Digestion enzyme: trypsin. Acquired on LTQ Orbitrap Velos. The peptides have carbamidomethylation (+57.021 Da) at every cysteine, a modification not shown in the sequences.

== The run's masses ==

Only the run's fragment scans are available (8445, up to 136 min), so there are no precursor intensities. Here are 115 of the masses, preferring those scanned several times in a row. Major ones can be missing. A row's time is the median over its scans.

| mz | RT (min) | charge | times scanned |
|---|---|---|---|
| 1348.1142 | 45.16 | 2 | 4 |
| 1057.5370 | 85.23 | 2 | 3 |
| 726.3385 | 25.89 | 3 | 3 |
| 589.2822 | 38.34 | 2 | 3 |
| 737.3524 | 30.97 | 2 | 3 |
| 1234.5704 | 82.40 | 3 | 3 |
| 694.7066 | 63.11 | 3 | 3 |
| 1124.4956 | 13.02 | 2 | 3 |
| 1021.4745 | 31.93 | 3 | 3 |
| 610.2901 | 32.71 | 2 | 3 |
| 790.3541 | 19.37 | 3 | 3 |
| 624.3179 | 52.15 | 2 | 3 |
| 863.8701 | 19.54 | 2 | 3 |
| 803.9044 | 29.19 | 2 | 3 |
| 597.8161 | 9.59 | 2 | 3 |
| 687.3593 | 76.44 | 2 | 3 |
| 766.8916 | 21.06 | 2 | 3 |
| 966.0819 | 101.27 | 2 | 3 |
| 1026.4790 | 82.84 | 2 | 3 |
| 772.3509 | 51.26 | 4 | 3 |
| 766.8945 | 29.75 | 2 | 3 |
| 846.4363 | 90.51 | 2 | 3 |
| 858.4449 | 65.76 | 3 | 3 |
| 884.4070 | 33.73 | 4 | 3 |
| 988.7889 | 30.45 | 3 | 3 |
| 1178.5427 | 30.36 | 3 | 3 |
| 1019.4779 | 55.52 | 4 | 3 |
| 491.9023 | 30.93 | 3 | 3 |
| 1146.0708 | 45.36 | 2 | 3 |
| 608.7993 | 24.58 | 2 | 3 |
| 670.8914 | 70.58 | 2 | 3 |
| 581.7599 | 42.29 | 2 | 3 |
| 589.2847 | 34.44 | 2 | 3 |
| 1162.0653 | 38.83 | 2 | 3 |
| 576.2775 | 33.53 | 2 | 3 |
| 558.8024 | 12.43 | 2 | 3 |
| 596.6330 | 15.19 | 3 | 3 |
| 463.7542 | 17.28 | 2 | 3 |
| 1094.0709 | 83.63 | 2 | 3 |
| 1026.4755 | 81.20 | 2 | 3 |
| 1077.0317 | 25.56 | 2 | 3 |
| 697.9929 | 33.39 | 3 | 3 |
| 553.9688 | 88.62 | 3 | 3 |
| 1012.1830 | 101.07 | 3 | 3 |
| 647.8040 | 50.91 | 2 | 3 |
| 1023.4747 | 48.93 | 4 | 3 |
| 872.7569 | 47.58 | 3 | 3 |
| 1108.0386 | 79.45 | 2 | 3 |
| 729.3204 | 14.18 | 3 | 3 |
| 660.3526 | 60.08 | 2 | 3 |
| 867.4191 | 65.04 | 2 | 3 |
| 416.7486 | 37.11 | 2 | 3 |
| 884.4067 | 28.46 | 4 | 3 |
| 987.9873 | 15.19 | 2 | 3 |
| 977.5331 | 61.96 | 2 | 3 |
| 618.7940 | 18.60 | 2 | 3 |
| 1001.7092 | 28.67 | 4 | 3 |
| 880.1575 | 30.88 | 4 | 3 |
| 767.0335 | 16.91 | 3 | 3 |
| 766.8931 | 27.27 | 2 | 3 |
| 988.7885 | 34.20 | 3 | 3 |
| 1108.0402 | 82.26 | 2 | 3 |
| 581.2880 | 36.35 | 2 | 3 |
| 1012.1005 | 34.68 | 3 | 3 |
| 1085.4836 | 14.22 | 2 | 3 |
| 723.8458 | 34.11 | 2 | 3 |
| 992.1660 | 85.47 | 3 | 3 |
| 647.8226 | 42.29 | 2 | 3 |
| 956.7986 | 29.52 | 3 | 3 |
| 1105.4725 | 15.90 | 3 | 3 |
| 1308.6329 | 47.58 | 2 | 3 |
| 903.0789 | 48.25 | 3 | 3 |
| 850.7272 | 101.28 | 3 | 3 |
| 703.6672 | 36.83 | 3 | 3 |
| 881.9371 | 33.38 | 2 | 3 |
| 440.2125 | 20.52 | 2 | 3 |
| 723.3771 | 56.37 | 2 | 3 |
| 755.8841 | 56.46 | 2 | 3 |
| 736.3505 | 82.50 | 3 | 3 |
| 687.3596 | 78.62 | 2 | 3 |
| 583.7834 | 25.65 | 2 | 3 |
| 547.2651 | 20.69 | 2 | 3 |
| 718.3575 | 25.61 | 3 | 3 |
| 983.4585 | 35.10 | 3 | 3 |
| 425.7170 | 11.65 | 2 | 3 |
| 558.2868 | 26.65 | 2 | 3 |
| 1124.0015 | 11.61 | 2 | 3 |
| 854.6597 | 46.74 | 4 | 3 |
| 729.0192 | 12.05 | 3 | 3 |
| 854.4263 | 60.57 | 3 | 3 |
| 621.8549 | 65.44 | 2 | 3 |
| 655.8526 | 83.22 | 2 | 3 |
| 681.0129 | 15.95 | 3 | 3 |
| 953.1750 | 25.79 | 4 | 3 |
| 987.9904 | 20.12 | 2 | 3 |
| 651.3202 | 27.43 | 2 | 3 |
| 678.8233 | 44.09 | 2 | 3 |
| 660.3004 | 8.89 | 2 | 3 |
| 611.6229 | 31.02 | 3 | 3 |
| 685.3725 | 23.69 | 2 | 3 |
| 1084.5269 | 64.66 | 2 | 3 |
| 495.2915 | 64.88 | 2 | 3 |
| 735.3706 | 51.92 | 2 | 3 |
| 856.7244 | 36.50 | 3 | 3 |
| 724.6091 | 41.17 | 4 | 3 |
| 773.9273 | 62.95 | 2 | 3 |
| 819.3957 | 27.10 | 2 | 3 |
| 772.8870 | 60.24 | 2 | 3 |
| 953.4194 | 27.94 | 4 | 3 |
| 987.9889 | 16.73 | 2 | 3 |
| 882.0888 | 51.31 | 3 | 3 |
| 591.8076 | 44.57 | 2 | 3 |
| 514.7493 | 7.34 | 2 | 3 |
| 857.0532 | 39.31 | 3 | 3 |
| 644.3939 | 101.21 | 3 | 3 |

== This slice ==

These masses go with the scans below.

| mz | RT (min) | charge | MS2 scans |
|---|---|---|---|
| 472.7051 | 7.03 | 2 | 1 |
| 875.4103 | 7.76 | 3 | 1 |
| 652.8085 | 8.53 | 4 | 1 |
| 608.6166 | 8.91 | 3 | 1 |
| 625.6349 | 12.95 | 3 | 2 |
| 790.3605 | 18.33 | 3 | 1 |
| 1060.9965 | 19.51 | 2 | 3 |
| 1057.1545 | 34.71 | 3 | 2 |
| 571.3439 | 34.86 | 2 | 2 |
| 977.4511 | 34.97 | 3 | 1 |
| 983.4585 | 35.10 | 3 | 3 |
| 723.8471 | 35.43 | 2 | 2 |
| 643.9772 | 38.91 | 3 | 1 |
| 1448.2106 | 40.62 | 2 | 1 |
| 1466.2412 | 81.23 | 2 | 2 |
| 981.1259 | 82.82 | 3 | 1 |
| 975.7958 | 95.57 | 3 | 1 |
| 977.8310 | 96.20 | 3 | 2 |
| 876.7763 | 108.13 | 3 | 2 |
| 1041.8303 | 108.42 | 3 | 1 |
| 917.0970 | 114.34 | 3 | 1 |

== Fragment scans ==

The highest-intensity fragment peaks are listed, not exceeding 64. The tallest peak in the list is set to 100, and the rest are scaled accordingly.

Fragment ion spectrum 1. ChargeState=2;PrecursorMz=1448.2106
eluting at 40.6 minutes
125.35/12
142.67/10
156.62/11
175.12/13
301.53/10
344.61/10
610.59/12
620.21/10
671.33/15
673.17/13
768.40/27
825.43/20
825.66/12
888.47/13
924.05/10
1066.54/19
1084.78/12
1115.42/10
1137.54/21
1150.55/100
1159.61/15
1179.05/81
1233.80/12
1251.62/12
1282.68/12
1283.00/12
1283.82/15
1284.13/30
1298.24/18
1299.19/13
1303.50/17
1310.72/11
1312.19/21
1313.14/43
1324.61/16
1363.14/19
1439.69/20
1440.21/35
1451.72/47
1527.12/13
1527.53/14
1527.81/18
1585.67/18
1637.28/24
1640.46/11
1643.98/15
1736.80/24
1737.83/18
Best candidate: GLTGPIGPP(ox)GPAGAP(ox)GDKGEAGPSGPP(ox)GPTGAR
ID confidence: 30%
Could also be: another sequence or form (prob. 70%)
Fragment ions:
175.12  y1
768.40  y8
825.43  y9
1066.54  y12
1150.55  y26++
1159.61  b14
1179.05  y27++
1284.13  y29++
1363.14  y31++
1439.69  p-NH3++
1451.72  y16
1736.80  y19

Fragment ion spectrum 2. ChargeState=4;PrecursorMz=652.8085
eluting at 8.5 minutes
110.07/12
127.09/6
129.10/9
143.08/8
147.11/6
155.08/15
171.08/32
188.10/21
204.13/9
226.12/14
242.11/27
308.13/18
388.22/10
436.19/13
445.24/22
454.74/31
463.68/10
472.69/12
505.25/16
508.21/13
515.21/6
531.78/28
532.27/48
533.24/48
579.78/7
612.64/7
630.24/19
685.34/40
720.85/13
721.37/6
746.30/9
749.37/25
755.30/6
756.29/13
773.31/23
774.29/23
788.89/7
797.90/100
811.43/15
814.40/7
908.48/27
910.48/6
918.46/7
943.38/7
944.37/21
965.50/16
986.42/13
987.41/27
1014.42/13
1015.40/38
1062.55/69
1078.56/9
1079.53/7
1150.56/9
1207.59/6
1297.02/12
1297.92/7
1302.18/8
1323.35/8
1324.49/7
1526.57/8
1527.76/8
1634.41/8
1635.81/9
Best candidate: GDRGENGSP(ox)GAPGAP(ox)GHPGPP(ox)GPVGP(ox)AGK
ID confidence: 65%
Could also be: another sequence or form (prob. 35%)
Fragment ions:
110.07  Imm-H
127.09  internal PG-CO
129.10  y1-H2O
143.08  internal P(ox)G-CO
147.11  y1
155.08  internal PG
171.08  internal P(ox)G
204.13  y2
226.12  internal GAP
242.11  internal P(ox)GA
308.13  internal P(ox)GH
388.22  y4
445.24  y5
454.74  y10++
463.68  b10-NH3++
515.21  b5
531.78  y12++
532.27  y18+++
533.24  internal PGAP(ox)GH
612.64  y21+++
685.34  y15++
720.85  y16++
749.37  y17++
755.30  b8-H2O
756.29  b8-NH3
773.31  b8
797.90  y18++
811.43  y9
908.48  y10
918.46  y21++
943.38  b10
965.50  y11
986.42  a11
1014.42  b11
1062.55  y12

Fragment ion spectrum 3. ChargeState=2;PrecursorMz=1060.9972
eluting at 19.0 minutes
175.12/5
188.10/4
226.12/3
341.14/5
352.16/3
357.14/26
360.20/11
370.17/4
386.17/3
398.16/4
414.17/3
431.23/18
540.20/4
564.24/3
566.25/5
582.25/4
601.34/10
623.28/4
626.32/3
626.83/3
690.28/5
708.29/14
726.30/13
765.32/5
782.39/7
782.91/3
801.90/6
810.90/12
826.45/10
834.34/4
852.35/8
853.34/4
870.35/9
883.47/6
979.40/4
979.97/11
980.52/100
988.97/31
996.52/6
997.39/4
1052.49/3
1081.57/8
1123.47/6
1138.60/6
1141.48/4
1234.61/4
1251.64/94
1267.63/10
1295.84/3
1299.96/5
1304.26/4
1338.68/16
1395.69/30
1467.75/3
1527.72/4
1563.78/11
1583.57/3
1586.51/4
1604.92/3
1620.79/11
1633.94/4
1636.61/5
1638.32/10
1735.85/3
Best candidate: GSP(ox)GADGPAGSP(ox)GTPGPQGIAGQR
ID confidence: 70%
Could also be: another sequence or form (prob. 30%)
Fragment ions:
175.12  y1
226.12  internal PQ
341.14  internal ADGP
357.14  internal P(ox)GAD
360.20  y3
386.17  b5
431.23  y4
540.20  b7-H2O
601.34  y6
626.32  y13++
708.29  b9-H2O
726.30  b9
765.32  b10-H2O
782.39  y17++
801.90  y18-H2O++
810.90  y18++
826.45  y8
852.35  b11-H2O
870.35  b11
883.47  y9
979.97  y22-H2O++
980.52  y10
988.97  y22++
1052.49  p-NH3++
1081.57  y11
1123.47  b14-H2O
1138.60  y12
1141.48  b14
1234.61  y13-NH3
1251.64  y13
1338.68  y14
1395.69  y15
1563.78  y17
1620.79  y18
1735.85  y19

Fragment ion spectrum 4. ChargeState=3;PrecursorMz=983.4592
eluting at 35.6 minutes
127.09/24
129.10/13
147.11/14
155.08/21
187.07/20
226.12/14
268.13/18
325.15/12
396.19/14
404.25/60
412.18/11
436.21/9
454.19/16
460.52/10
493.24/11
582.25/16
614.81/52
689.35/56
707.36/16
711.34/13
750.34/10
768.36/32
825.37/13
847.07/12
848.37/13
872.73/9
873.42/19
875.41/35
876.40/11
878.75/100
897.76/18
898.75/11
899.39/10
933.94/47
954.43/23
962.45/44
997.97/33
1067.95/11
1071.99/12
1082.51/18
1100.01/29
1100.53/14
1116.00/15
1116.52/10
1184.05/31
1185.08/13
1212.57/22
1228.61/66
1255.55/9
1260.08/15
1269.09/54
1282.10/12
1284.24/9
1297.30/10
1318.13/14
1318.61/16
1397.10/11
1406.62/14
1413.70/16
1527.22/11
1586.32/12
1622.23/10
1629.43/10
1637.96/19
Best candidate: GEAGPP(ox)GPAGFAGPP(ox)GADGQPGAKGEP(ox)GDTGVK
ID confidence: 35%
Could also be: another sequence or form (prob. 65%)
Fragment ions:
127.09  internal GP-CO
129.10  y1-H2O
147.11  y1
155.08  internal GP
187.07  b2
226.12  internal QP
268.13  internal GPP(ox)
325.15  internal GPP(ox)G
396.19  internal P(ox)GPAG
404.25  y4
412.18  b5
436.21  internal PP(ox)GPA
454.19  internal PP(ox)GAD
493.24  internal PP(ox)GPAG
582.25  b7
614.81  y13++
689.35  y7
707.36  y15++
750.34  b9
875.41  y9
876.40  y19-H2O++
897.76  y30+++
933.94  y20++
954.43  b11
962.45  y21++
997.97  y22++
1100.01  y24++
1184.05  y26++
1212.57  y27++
1228.61  y13
1260.08  y28-H2O++
1269.09  y28++
1413.70  y15

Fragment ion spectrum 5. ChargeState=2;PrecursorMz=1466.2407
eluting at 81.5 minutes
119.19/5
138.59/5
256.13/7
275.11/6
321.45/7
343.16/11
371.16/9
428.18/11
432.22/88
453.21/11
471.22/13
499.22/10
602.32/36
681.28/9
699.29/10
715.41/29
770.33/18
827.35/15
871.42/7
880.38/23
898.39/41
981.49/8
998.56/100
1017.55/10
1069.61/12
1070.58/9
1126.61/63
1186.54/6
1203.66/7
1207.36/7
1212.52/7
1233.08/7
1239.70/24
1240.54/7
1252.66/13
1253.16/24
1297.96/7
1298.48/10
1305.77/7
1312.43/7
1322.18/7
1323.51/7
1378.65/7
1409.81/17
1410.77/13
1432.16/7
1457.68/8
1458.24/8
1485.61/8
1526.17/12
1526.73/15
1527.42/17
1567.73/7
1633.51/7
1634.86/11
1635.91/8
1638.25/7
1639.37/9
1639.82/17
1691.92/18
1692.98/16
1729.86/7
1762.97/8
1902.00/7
Best candidate: GPSGEP(ox)GTAGAP(ox)GTAGPQGLLGAP(ox)GILGLP(ox)GSR
ID confidence: 40%
Could also be: another sequence or form (prob. 60%)
Fragment ions:
343.16  internal P(ox)GTA
428.18  b5
432.22  y4
471.22  internal P(ox)GTAGA
602.32  y6
681.28  b8-H2O
699.29  b8
715.41  y7
770.33  b9
827.35  b10
880.38  b11-H2O
898.39  b11
998.56  y10
1017.55  y22++
1126.61  y12
1239.70  y13
1240.54  b15
1252.66  y28++
1253.16  y28++ M+1
1409.81  y15
1691.92  y18
1762.97  y19

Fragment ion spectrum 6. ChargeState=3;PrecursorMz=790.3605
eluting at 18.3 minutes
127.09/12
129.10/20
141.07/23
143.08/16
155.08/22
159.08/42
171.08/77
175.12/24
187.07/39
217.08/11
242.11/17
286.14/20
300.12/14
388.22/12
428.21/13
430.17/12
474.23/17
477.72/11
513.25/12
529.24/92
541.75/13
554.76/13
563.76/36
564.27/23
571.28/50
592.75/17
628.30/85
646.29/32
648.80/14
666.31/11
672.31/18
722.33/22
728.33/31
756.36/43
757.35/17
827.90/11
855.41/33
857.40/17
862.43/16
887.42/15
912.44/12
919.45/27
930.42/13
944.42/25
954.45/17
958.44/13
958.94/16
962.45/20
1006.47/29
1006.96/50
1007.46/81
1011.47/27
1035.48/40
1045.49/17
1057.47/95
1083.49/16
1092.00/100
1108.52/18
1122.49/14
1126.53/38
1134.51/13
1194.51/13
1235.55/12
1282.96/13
Best candidate: GEP(ox)GPGGRP(ox)GFP(ox)GTP(ox)GMQGPP(ox)GER
ID confidence: 30%
Could also be: another sequence or form (prob. 70%)
Fragment ions:
127.09  internal GP-CO
143.08  internal P(ox)G-CO
155.08  internal GP
159.08  a2
171.08  internal P(ox)G
175.12  y1
187.07  b2
286.14  y5++
300.12  b3
430.17  internal P(ox)GMQ
474.23  y4
529.24  y10++
571.28  y5
628.30  y6
728.33  y22+++
756.36  y7
944.42  y9
958.44  y19++
958.94  y19++ M+1
1006.96  y20++
1007.46  y20++ M+1
1035.48  y21++
1057.47  y10
1083.49  y22-NH3++
1092.00  y22++
1194.51  b13-NH3

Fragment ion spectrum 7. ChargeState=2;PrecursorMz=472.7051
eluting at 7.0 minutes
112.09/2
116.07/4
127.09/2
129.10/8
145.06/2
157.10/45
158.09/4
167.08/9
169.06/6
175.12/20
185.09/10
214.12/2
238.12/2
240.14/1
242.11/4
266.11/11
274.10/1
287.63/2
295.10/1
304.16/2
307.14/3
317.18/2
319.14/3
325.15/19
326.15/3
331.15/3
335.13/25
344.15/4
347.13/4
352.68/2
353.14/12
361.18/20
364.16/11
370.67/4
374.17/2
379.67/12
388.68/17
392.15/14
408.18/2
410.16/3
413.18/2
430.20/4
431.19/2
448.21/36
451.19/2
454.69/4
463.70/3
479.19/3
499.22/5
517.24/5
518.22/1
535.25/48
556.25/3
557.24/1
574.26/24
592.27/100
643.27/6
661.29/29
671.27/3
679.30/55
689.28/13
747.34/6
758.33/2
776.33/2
Best candidate: (pyro)-QGPSGSSGER
ID confidence: 99%
Fragment ions:
112.09  Imm-R-NH3
145.06  internal SG
157.10  internal PS-CO
158.09  y1-NH3
167.08  internal PS-H2O
169.06  b2
175.12  y1
185.09  internal PS
238.12  a3
242.11  internal GPS
266.11  b3
287.63  y6-H2O++
325.15  a4
331.15  y7-H2O++
335.13  b4-H2O
344.15  y3-NH3
353.14  b4
361.18  y3
379.67  y8-H2O++
388.68  y8++
392.15  b5-H2O
410.16  b5
430.20  y4-H2O
431.19  y4-NH3
448.21  y4
463.70  p-H2O++
479.19  b6-H2O
517.24  y5-H2O
518.22  y5-NH3
535.25  y5
574.26  y6-H2O
592.27  y6
661.29  y7-H2O
679.30  y7

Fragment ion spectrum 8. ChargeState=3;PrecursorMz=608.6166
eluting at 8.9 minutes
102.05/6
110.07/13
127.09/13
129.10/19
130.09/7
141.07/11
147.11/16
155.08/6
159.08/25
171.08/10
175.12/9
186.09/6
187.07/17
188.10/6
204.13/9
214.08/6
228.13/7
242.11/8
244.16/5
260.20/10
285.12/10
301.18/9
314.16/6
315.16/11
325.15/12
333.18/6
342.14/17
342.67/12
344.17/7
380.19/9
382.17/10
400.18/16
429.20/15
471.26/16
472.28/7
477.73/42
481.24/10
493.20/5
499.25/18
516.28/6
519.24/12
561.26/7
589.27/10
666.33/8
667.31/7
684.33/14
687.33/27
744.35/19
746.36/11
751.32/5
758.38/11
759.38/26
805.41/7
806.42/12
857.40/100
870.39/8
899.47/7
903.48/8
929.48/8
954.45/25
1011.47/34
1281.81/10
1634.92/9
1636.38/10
Best candidate: GEP(ox)GATGVQGPP(ox)GPAGEEGK
ID confidence: 65%
Could also be: another sequence or form (prob. 35%)
Fragment ions:
102.05  Imm-E
127.09  internal GP-CO
129.10  y1-H2O
130.09  y1-NH3
147.11  y1
155.08  internal GP
159.08  a2
171.08  internal P(ox)G
186.09  internal QG
187.07  b2
204.13  y2
228.13  internal VQ
242.11  internal P(ox)GA
315.16  y3-H2O
325.15  internal GPP(ox)G
333.18  y3
344.17  y7++
400.18  internal P(ox)GATG
429.20  y9++
477.73  y10++
499.25  internal P(ox)GATGV
519.24  y5
561.26  y12-H2O++
667.31  b8-H2O
687.33  y7
744.35  y8
857.40  y9
870.39  b10
954.45  y10
1011.47  y11

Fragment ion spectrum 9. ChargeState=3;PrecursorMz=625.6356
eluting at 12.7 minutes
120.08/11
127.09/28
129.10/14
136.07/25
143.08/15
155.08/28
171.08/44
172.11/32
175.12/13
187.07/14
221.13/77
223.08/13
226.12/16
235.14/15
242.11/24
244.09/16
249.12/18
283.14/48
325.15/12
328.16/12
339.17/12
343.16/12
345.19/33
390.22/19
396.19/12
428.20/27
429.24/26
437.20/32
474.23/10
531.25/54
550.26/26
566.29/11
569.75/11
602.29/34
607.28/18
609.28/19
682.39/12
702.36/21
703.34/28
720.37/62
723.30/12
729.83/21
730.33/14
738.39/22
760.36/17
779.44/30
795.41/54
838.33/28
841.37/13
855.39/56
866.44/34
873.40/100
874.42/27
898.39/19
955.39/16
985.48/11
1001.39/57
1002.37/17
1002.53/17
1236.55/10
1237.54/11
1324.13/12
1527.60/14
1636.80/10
Best candidate: GPP(ox)GPQGLPGQP(ox)GTAGEP(ox)GR
ID confidence: 70%
Could also be: GP(ox)PGPQGLPGQP(ox)GTAGEP(ox)GR (prob. 5%); another sequence or form (prob. 25%)
The fragments leave the site open.
Fragment ions for the first candidate:
127.09  a2
143.08  internal P(ox)G-CO
155.08  b2
171.08  internal P(ox)G
175.12  y1
187.07  internal GE
226.12  internal PQ
242.11  internal QP(ox)
283.14  internal GPQ
325.15  b4
328.16  y3-NH3
343.16  y7-H2O++
345.19  y3
428.20  y9-H2O++
437.20  y9++
474.23  y4
531.25  y5
550.26  b6
566.29  internal P(ox)GPQGL
569.75  y12-NH3++
602.29  y6
607.28  b7
702.36  b8-H2O
703.34  y7
720.37  b8
760.36  y8
855.39  y9-H2O
873.40  y9
985.48  b11-NH3

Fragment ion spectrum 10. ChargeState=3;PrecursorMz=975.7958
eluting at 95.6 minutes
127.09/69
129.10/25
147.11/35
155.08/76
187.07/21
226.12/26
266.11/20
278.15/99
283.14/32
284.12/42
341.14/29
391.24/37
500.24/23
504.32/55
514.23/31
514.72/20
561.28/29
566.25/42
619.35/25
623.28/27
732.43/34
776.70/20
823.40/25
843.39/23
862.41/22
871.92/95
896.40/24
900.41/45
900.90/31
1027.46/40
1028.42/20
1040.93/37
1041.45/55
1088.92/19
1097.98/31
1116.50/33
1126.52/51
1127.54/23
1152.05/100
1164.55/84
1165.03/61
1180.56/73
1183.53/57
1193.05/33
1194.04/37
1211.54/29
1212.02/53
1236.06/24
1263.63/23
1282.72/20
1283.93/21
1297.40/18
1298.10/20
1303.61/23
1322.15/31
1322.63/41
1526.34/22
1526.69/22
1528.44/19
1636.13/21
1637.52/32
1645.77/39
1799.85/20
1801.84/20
Best candidate: GPEGPQGPP(ox)GHVGPP(ox)GPDECEILDIIMK
ID confidence: 65%
Could also be: another sequence or form (prob. 35%)
Fragment ions:
127.09  a2
129.10  y1-H2O
147.11  y1
155.08  b2
187.07  internal EG
226.12  internal PQ
266.11  b3-H2O
278.15  y2
283.14  internal GPQ
284.12  b3
341.14  b4
391.24  y3
504.32  y4
514.23  b11++
561.28  internal PP(ox)GHVG
566.25  b6
619.35  y5
623.28  b7
732.43  y6
823.40  y14++
871.92  y15++
896.40  b19++
1027.46  b11
1040.93  b21++
1126.52  b12
1152.05  y21++
1180.56  y22++
1183.53  b13
1211.54  b24++
1263.63  y10
1645.77  y14
1799.85  y16

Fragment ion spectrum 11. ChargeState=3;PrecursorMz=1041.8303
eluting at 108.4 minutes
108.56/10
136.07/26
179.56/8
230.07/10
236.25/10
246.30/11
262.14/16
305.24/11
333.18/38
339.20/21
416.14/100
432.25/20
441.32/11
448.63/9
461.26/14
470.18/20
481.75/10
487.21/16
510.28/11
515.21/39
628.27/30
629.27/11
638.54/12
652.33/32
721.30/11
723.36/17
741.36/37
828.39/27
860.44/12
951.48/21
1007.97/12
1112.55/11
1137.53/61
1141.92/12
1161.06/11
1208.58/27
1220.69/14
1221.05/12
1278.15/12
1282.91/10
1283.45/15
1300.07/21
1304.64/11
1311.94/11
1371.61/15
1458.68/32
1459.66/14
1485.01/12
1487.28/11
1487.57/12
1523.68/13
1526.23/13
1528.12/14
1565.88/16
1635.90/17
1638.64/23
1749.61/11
Best candidate: DANDVPIQCEISPLISYAGEGLEGYVADK
ID confidence: 90%
Fragment ions:
136.07  Imm-Y
262.14  y2
333.18  y3
339.20  internal PIQ
416.14  b4
432.25  y4
487.21  a5
515.21  b5
628.27  internal PIQCE
652.33  y6
741.36  internal PIQCEI
951.48  y9
1137.53  y11
1208.58  y12
1458.68  y14

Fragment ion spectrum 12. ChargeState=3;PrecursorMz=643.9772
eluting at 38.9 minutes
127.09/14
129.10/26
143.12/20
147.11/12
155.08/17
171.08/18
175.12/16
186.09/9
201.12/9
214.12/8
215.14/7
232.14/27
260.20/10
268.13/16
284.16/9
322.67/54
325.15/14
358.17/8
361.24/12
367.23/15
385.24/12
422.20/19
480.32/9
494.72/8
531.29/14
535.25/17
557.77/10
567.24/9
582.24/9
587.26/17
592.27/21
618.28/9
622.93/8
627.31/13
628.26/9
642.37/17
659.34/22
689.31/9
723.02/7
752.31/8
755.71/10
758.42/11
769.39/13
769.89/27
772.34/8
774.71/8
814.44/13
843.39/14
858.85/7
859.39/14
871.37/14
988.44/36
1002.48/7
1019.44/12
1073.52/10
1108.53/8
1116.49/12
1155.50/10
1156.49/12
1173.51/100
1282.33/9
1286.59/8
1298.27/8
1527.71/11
Best candidate: GPP(ox)GPP(ox)GPP(ox)GEQGLP(ox)GLEGR
ID confidence: 60%
Could also be: another sequence or form (prob. 40%)
Fragment ions:
127.09  a2
155.08  b2
171.08  internal P(ox)G
175.12  y1
186.09  internal QG
232.14  y2
268.13  b3
284.16  internal GLP(ox)
322.67  y6++
325.15  b4
422.20  b5
531.29  y5
535.25  b6
567.24  internal P(ox)GPP(ox)GE
592.27  b7
627.31  y6-NH3
814.44  y8
859.39  b10
988.44  b11
1116.49  b12
1155.50  b13-H2O
1156.49  b13-NH3
1173.51  b13
1286.59  b14

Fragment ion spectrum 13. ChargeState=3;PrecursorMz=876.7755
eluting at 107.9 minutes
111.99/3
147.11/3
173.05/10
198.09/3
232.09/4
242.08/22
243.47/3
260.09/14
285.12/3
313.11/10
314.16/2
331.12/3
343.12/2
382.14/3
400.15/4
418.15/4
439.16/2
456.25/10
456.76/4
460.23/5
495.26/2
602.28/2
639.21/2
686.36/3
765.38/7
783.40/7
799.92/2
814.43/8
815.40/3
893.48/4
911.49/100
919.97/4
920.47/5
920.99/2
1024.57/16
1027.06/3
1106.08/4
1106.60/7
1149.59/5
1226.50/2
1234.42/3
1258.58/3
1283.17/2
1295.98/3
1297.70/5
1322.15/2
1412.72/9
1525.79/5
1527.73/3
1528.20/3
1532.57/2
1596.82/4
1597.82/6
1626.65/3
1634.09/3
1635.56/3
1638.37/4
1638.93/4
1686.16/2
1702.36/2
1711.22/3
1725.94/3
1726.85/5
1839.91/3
Best candidate: DGSASGTTLLEALDCILPPTRPTDK
ID confidence: 90%
Fragment ions:
147.11  y1
173.05  b2
232.09  a3
242.08  b3-H2O
260.09  b3
313.11  b4-H2O
331.12  b4
400.15  b5-H2O
418.15  b5
456.25  y8++
460.23  y4
814.43  y7
893.48  y8-H2O
911.49  y8
919.97  y16++
920.47  y16++ M+1
1024.57  y9
1027.06  y18++
1106.08  y20++
1149.59  y21++
1297.70  y11
1412.72  y12
1525.79  y13
1596.82  y14
1597.82  y14 M+1

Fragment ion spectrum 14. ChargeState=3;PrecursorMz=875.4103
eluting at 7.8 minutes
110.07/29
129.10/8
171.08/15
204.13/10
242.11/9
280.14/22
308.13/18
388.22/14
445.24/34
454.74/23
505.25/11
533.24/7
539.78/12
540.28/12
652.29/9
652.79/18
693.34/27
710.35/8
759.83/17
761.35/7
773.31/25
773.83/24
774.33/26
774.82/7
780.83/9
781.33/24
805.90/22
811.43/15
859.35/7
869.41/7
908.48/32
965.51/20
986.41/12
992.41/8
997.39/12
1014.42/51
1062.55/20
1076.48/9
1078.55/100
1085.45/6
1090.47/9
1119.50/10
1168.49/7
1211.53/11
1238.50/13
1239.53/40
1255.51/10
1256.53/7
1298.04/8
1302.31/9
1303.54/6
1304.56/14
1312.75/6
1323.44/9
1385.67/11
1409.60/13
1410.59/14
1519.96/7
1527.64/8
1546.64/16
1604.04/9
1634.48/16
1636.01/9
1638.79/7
Best candidate: GDRGENGSP(ox)GAPGAP(ox)GHP(ox)GPP(ox)GPVGP(ox)AGK
ID confidence: 35%
Could also be: another sequence or form (prob. 65%)
Fragment ions:
110.07  Imm-H
129.10  y1-H2O
171.08  internal P(ox)G
204.13  y2
242.11  internal P(ox)GA
308.13  internal P(ox)GH
388.22  y4
445.24  y5
454.74  y10++
533.24  internal PGAP(ox)GH
539.78  y12++
540.28  y12++ M+1
693.34  y15++
773.31  b8
773.83  b17++
774.33  b17++ M+1
805.90  y18++
811.43  y9
869.41  p-H2O+++
908.48  y10
965.51  y11
997.39  b11-NH3
1014.42  b11
1078.55  y12
1168.49  b13
1211.53  a14
1239.53  b14
1385.67  y15
1409.60  b16
1546.64  b17

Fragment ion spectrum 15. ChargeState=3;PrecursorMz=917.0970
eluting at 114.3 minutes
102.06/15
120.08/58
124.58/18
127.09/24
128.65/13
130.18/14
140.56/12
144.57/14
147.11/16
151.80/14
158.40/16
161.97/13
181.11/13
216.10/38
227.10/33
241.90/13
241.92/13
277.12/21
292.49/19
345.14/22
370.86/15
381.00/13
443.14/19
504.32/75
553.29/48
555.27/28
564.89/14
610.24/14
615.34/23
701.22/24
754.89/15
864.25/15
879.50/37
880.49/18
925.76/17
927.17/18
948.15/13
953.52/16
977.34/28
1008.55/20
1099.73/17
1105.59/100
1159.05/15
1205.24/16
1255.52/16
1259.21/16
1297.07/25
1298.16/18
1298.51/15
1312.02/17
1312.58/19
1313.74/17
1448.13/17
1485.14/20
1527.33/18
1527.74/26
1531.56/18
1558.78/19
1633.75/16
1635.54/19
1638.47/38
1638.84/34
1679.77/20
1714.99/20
Best candidate: SQEPLPDDDEEFELPEFVEPFLK
ID confidence: 90%
Fragment ions:
102.06  Imm-E
120.08  Imm-F
147.11  y1
216.10  b2
345.14  b3
443.14  internal PDDD
504.32  y4
553.29  y9++
555.27  b5
615.34  y5-H2O
879.50  y7
1008.55  y8
1105.59  y9
1255.52  b11

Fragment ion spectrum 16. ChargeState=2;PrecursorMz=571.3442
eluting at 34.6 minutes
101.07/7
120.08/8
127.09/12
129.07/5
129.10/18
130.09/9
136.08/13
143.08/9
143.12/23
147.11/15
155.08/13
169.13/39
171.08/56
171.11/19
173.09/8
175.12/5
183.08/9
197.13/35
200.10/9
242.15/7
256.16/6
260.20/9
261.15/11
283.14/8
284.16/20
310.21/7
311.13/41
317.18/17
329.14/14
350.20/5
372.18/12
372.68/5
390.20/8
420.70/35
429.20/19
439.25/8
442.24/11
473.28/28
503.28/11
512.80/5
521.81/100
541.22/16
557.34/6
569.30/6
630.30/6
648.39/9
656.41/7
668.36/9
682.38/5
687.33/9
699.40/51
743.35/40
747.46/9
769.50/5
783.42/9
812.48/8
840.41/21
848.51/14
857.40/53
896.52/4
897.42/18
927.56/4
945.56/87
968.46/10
Best candidate: VPPTVTSTVLK
ID confidence: 99%
Fragment ions:
129.10  y1-H2O
130.09  y1-NH3
147.11  y1
169.13  a2
197.13  b2
260.20  y2
473.28  y9++
512.80  y10-H2O++
521.81  y10++
648.39  y6
682.38  b7
747.46  y7
783.42  b8
848.51  y8
927.56  y9-H2O
945.56  y9

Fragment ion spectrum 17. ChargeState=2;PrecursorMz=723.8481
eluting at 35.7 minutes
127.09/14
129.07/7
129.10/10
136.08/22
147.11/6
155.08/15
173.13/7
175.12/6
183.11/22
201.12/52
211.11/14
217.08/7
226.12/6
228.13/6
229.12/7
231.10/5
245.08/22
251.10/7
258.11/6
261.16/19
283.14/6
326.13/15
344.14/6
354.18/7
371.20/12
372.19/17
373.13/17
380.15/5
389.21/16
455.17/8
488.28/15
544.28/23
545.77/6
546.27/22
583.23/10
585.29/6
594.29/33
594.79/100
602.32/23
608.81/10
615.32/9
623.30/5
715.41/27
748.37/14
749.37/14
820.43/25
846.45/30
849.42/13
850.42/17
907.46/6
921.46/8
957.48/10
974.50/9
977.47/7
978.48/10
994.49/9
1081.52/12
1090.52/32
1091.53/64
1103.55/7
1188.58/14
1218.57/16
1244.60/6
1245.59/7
Best candidate: EVDEQMLNVQNK
ID confidence: 99%
Fragment ions:
129.10  y1-H2O
147.11  y1
201.12  a2
211.11  b2-H2O
229.12  b2
261.16  y2
326.13  b3-H2O
344.14  b3
371.20  y3-H2O
372.19  y3-NH3
373.13  internal DEQ
389.21  y3
455.17  b4-H2O
488.28  y4
583.23  b5-H2O
585.29  y5-NH3
602.32  y5
715.41  y6
846.45  y7
957.48  y8-NH3
974.50  y8
1103.55  y9
1218.57  y10

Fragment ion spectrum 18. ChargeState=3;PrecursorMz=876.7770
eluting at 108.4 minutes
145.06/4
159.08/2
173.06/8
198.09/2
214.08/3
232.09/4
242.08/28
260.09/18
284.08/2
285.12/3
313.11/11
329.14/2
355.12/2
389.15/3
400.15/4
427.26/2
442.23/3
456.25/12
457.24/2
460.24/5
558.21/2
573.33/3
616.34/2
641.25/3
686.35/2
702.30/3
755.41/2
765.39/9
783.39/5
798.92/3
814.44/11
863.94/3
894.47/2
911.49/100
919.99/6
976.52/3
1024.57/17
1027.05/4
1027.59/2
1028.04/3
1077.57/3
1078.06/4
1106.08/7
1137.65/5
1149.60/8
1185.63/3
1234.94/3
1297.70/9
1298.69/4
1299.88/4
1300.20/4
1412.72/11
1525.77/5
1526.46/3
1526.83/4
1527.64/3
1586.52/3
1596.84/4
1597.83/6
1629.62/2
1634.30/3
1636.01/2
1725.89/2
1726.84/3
Same precursor as scan 13. The peaks in common include scan 13's y9, y11, y12, y14, y16++, y18++, y20++ and y21++.
Best candidate: DGSASGTTLLEALDCILPPTRPTDK
ID confidence: 90%
Fragment ions:
145.06  a2
159.08  internal SA
173.06  b2
232.09  a3
242.08  b3-H2O
260.09  b3
313.11  b4-H2O
389.15  internal LDC
400.15  b5-H2O
427.26  internal LLEA
442.23  y4-H2O
456.25  y8++
460.24  y4
558.21  b7-H2O
616.34  y5
798.92  y14++
814.44  y7
894.47  y8-NH3
911.49  y8
919.99  y16++
976.52  y17++
1024.57  y9
1027.05  y18++
1077.57  y19++
1106.08  y20++
1137.65  y10
1149.60  y21++
1297.70  y11
1412.72  y12
1596.84  y14
1597.83  y14 M+1
1725.89  y15

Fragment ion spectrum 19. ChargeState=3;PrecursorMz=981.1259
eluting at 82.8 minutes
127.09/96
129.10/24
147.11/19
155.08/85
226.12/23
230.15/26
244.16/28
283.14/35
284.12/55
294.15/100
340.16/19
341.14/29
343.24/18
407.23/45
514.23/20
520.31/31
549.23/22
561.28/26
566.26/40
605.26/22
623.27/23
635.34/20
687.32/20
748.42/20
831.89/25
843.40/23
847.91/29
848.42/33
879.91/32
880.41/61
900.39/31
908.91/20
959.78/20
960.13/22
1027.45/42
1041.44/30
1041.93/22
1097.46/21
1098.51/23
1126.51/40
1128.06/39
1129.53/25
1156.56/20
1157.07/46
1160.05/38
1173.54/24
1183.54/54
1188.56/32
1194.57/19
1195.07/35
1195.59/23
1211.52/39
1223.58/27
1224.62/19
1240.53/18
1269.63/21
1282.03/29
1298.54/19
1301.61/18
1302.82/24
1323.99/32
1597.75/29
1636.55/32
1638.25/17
Best candidate: GPEGPQGPP(ox)GHVGPP(ox)GPDECEILDIIM(ox)K
ID confidence: 60%
Could also be: another sequence or form (prob. 40%)
Fragment ions:
127.09  a2
129.10  y1-H2O
147.11  y1
155.08  b2
226.12  internal PQ
230.15  y2-CH4SO
283.14  internal GPQ
284.12  b3
294.15  y2
340.16  internal GPQG
341.14  b4
407.23  y3
514.23  b11++
520.31  y4
549.23  b6-NH3
561.28  internal PP(ox)GHVG
566.26  b6
605.26  b7-H2O
623.27  b7
635.34  y5
748.42  y6
831.89  b18++
847.91  y15-CH4SO++
848.42  y15-CH4SO++ M+1
879.91  y15++
880.41  y15++ M+1
1027.45  b11
1097.46  b22++
1126.51  b12
1128.06  y21-CH4SO++
1156.56  y22-CH4SO++
1157.07  y22-CH4SO++ M+1
1160.05  y21++
1183.54  b13
1188.56  y22++
1211.52  b24++

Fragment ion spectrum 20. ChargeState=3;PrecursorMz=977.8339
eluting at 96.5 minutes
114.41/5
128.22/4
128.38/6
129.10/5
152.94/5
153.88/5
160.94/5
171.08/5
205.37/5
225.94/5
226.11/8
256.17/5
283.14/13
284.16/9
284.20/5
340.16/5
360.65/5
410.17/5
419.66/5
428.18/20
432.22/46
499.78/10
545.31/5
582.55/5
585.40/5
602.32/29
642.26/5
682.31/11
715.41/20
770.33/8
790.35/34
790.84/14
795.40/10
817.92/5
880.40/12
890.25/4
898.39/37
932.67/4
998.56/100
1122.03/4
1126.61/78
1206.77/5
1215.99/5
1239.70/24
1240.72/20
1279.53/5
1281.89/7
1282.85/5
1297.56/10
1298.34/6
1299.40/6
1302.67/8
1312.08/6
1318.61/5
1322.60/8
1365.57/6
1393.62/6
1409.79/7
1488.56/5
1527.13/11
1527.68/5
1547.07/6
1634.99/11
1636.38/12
Best candidate: GPSGEP(ox)GTAGAP(ox)GTAGPQGLLGAP(ox)GILGLP(ox)GSR
ID confidence: 35%
Could also be: another sequence or form (prob. 65%)
Fragment ions:
171.08  internal P(ox)G
283.14  internal GPQ
284.16  internal P(ox)GI
410.17  b5-H2O
428.18  b5
432.22  y4
499.78  y10++
602.32  y6
715.41  y7
770.33  b9
898.39  b11
998.56  y10
1126.61  y12
1239.70  y13
1297.56  b16

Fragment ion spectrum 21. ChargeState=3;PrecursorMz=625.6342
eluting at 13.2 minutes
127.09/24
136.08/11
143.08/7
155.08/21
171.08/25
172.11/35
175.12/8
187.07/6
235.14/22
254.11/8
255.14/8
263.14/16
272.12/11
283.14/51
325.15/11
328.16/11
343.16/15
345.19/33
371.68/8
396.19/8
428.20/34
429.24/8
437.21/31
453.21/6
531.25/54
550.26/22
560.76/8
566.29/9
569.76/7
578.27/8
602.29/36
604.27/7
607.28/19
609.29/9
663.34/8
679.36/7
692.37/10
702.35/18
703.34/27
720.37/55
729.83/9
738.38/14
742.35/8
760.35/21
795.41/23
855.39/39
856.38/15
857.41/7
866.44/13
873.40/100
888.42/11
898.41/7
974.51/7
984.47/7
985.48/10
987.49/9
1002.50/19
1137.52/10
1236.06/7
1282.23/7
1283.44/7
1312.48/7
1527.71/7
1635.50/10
Best candidate: GPP(ox)GPQGLPGQP(ox)GTAGEP(ox)GR
ID confidence: 70%
Could also be: another sequence or form (prob. 30%)
Fragment ions:
127.09  a2
143.08  internal P(ox)G-CO
155.08  b2
171.08  internal P(ox)G
175.12  y1
187.07  internal GE
254.11  internal P(ox)GT-H2O
272.12  internal P(ox)GT
283.14  internal GPQ
325.15  b4
328.16  y3-NH3
343.16  y7-H2O++
345.19  y3
371.68  y8-H2O++
396.19  internal P(ox)GPQ
428.20  y9-H2O++
437.21  y9++
453.21  internal P(ox)GPQG
531.25  y5
550.26  b6
566.29  internal P(ox)GPQGL
569.76  y12-NH3++
578.27  y12++
602.29  y6
607.28  b7
692.37  a8
702.35  b8-H2O
703.34  y7
720.37  b8
742.35  y8-H2O
760.35  y8
855.39  y9-H2O
856.38  y9-NH3
857.41  b10-NH3
873.40  y9
984.47  b11-H2O
985.48  b11-NH3
1002.50  b11
1137.52  y12-H2O

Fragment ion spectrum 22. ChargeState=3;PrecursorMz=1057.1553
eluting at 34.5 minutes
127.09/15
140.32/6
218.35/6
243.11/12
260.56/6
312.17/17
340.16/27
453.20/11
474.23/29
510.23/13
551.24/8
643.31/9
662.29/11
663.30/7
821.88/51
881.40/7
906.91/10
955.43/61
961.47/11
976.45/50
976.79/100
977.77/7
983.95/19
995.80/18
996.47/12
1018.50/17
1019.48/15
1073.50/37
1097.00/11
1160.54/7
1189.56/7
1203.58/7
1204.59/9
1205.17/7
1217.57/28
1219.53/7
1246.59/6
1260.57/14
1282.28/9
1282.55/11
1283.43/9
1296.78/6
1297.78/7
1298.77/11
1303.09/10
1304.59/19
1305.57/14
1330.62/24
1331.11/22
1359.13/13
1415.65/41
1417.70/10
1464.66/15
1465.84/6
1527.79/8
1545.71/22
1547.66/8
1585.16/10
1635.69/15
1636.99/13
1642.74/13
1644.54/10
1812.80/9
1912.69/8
Best candidate: GGAGPP(ox)GPEGGKGPAGPP(ox)GPP(ox)GASGSP(ox)GLQGMP(ox)GER
ID confidence: 40%
Could also be: another sequence or form (prob. 60%)
Fragment ions:
243.11  b4
312.17  a5
340.16  b5
453.20  b6
474.23  y4
510.23  b7
551.24  internal PP(ox)GPEG
662.29  y6
821.88  y17++
906.91  y19++
955.43  y20++
983.95  y21++
996.47  b25-H2O++
1019.48  y22++
1073.50  y10
1097.00  b27-NH3++
1160.54  y11
1203.58  b15
1204.59  b15 M+1
1217.57  y12
1304.59  y13
1330.62  y29++
1359.13  y30++
1415.65  y31++
1545.71  y16
1642.74  y17
1812.80  y19

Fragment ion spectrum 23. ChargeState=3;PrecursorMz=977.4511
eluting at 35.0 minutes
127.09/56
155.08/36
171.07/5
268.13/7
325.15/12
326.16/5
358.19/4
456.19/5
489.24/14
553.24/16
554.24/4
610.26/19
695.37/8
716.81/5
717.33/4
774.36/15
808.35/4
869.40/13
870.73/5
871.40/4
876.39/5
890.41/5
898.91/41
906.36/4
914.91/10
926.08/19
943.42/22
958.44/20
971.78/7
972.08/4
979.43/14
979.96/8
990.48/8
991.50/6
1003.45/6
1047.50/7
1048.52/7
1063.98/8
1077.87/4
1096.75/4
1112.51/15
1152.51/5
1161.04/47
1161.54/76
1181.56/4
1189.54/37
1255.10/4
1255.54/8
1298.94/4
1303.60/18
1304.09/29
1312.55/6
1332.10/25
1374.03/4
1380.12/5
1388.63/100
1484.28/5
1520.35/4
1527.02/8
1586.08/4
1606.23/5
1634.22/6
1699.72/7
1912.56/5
Best candidate: GPP(ox)GPMGPPGLAGPP(ox)GESGREGSP(ox)GAEGSP(ox)GR
ID confidence: 35%
Could also be: another sequence or form (prob. 65%)
Fragment ions:
127.09  a2
155.08  b2
171.07  internal P(ox)G
268.13  b3
325.15  b4
456.19  internal P(ox)GPMG
489.24  y5
553.24  b6
610.26  b7
914.91  y19++
926.08  y30+++
943.42  y20++
958.44  y31+++
971.78  p-NH3+++
1003.45  y11
1063.98  y23++
1112.51  y24++
1152.51  y25-NH3++
1161.04  y25++
1161.54  y25++ M+1
1181.56  b14-H2O
1189.54  y26++
1303.60  y28++
1332.10  y29++
1380.12  y30-NH3++
1388.63  y30++

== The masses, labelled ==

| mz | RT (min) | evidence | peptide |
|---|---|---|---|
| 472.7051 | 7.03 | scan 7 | (pyro)-QGPSGSSGER |
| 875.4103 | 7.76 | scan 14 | GDRGENGSP(ox)GAPGAP(ox)GHP(ox)GPP(ox)GPVGP(ox)AGK (only a guess) |
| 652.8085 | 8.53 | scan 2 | GDRGENGSP(ox)GAPGAP(ox)GHPGPP(ox)GPVGP(ox)AGK (uncertain) |
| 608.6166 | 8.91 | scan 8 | GEP(ox)GATGVQGPP(ox)GPAGEEGK (uncertain) |
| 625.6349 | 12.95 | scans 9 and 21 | GPP(ox)GPQGLPGQP(ox)GTAGEP(ox)GR (uncertain) |
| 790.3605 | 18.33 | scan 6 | GEP(ox)GPGGRP(ox)GFP(ox)GTP(ox)GMQGPP(ox)GER (only a guess) |
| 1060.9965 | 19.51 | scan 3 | GSP(ox)GADGPAGSP(ox)GTPGPQGIAGQR (uncertain) |
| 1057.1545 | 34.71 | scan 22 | GGAGPP(ox)GPEGGKGPAGPP(ox)GPP(ox)GASGSP(ox)GLQGMP(ox)GER (only a guess) |
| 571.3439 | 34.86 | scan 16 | VPPTVTSTVLK |
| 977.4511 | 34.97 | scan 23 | GPP(ox)GPMGPPGLAGPP(ox)GESGREGSP(ox)GAEGSP(ox)GR (only a guess) |
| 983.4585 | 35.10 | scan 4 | GEAGPP(ox)GPAGFAGPP(ox)GADGQPGAKGEP(ox)GDTGVK (only a guess) |
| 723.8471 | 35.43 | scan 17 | EVDEQMLNVQNK |
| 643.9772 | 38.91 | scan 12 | GPP(ox)GPP(ox)GPP(ox)GEQGLP(ox)GLEGR (uncertain) |
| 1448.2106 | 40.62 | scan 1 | GLTGPIGPP(ox)GPAGAP(ox)GDKGEAGPSGPP(ox)GPTGAR (only a guess) |
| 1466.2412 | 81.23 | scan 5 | GPSGEP(ox)GTAGAP(ox)GTAGPQGLLGAP(ox)GILGLP(ox)GSR (only a guess) |
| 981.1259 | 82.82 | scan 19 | GPEGPQGPP(ox)GHVGPP(ox)GPDECEILDIIM(ox)K (uncertain) |
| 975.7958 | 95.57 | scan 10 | GPEGPQGPP(ox)GHVGPP(ox)GPDECEILDIIMK (uncertain) |
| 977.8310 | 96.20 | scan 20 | GPSGEP(ox)GTAGAP(ox)GTAGPQGLLGAP(ox)GILGLP(ox)GSR (only a guess) |
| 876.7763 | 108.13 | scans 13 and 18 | DGSASGTTLLEALDCILPPTRPTDK |
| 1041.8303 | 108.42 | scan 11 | DANDVPIQCEISPLISYAGEGLEGYVADK |
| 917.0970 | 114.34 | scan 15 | SQEPLPDDDEEFELPEFVEPFLK |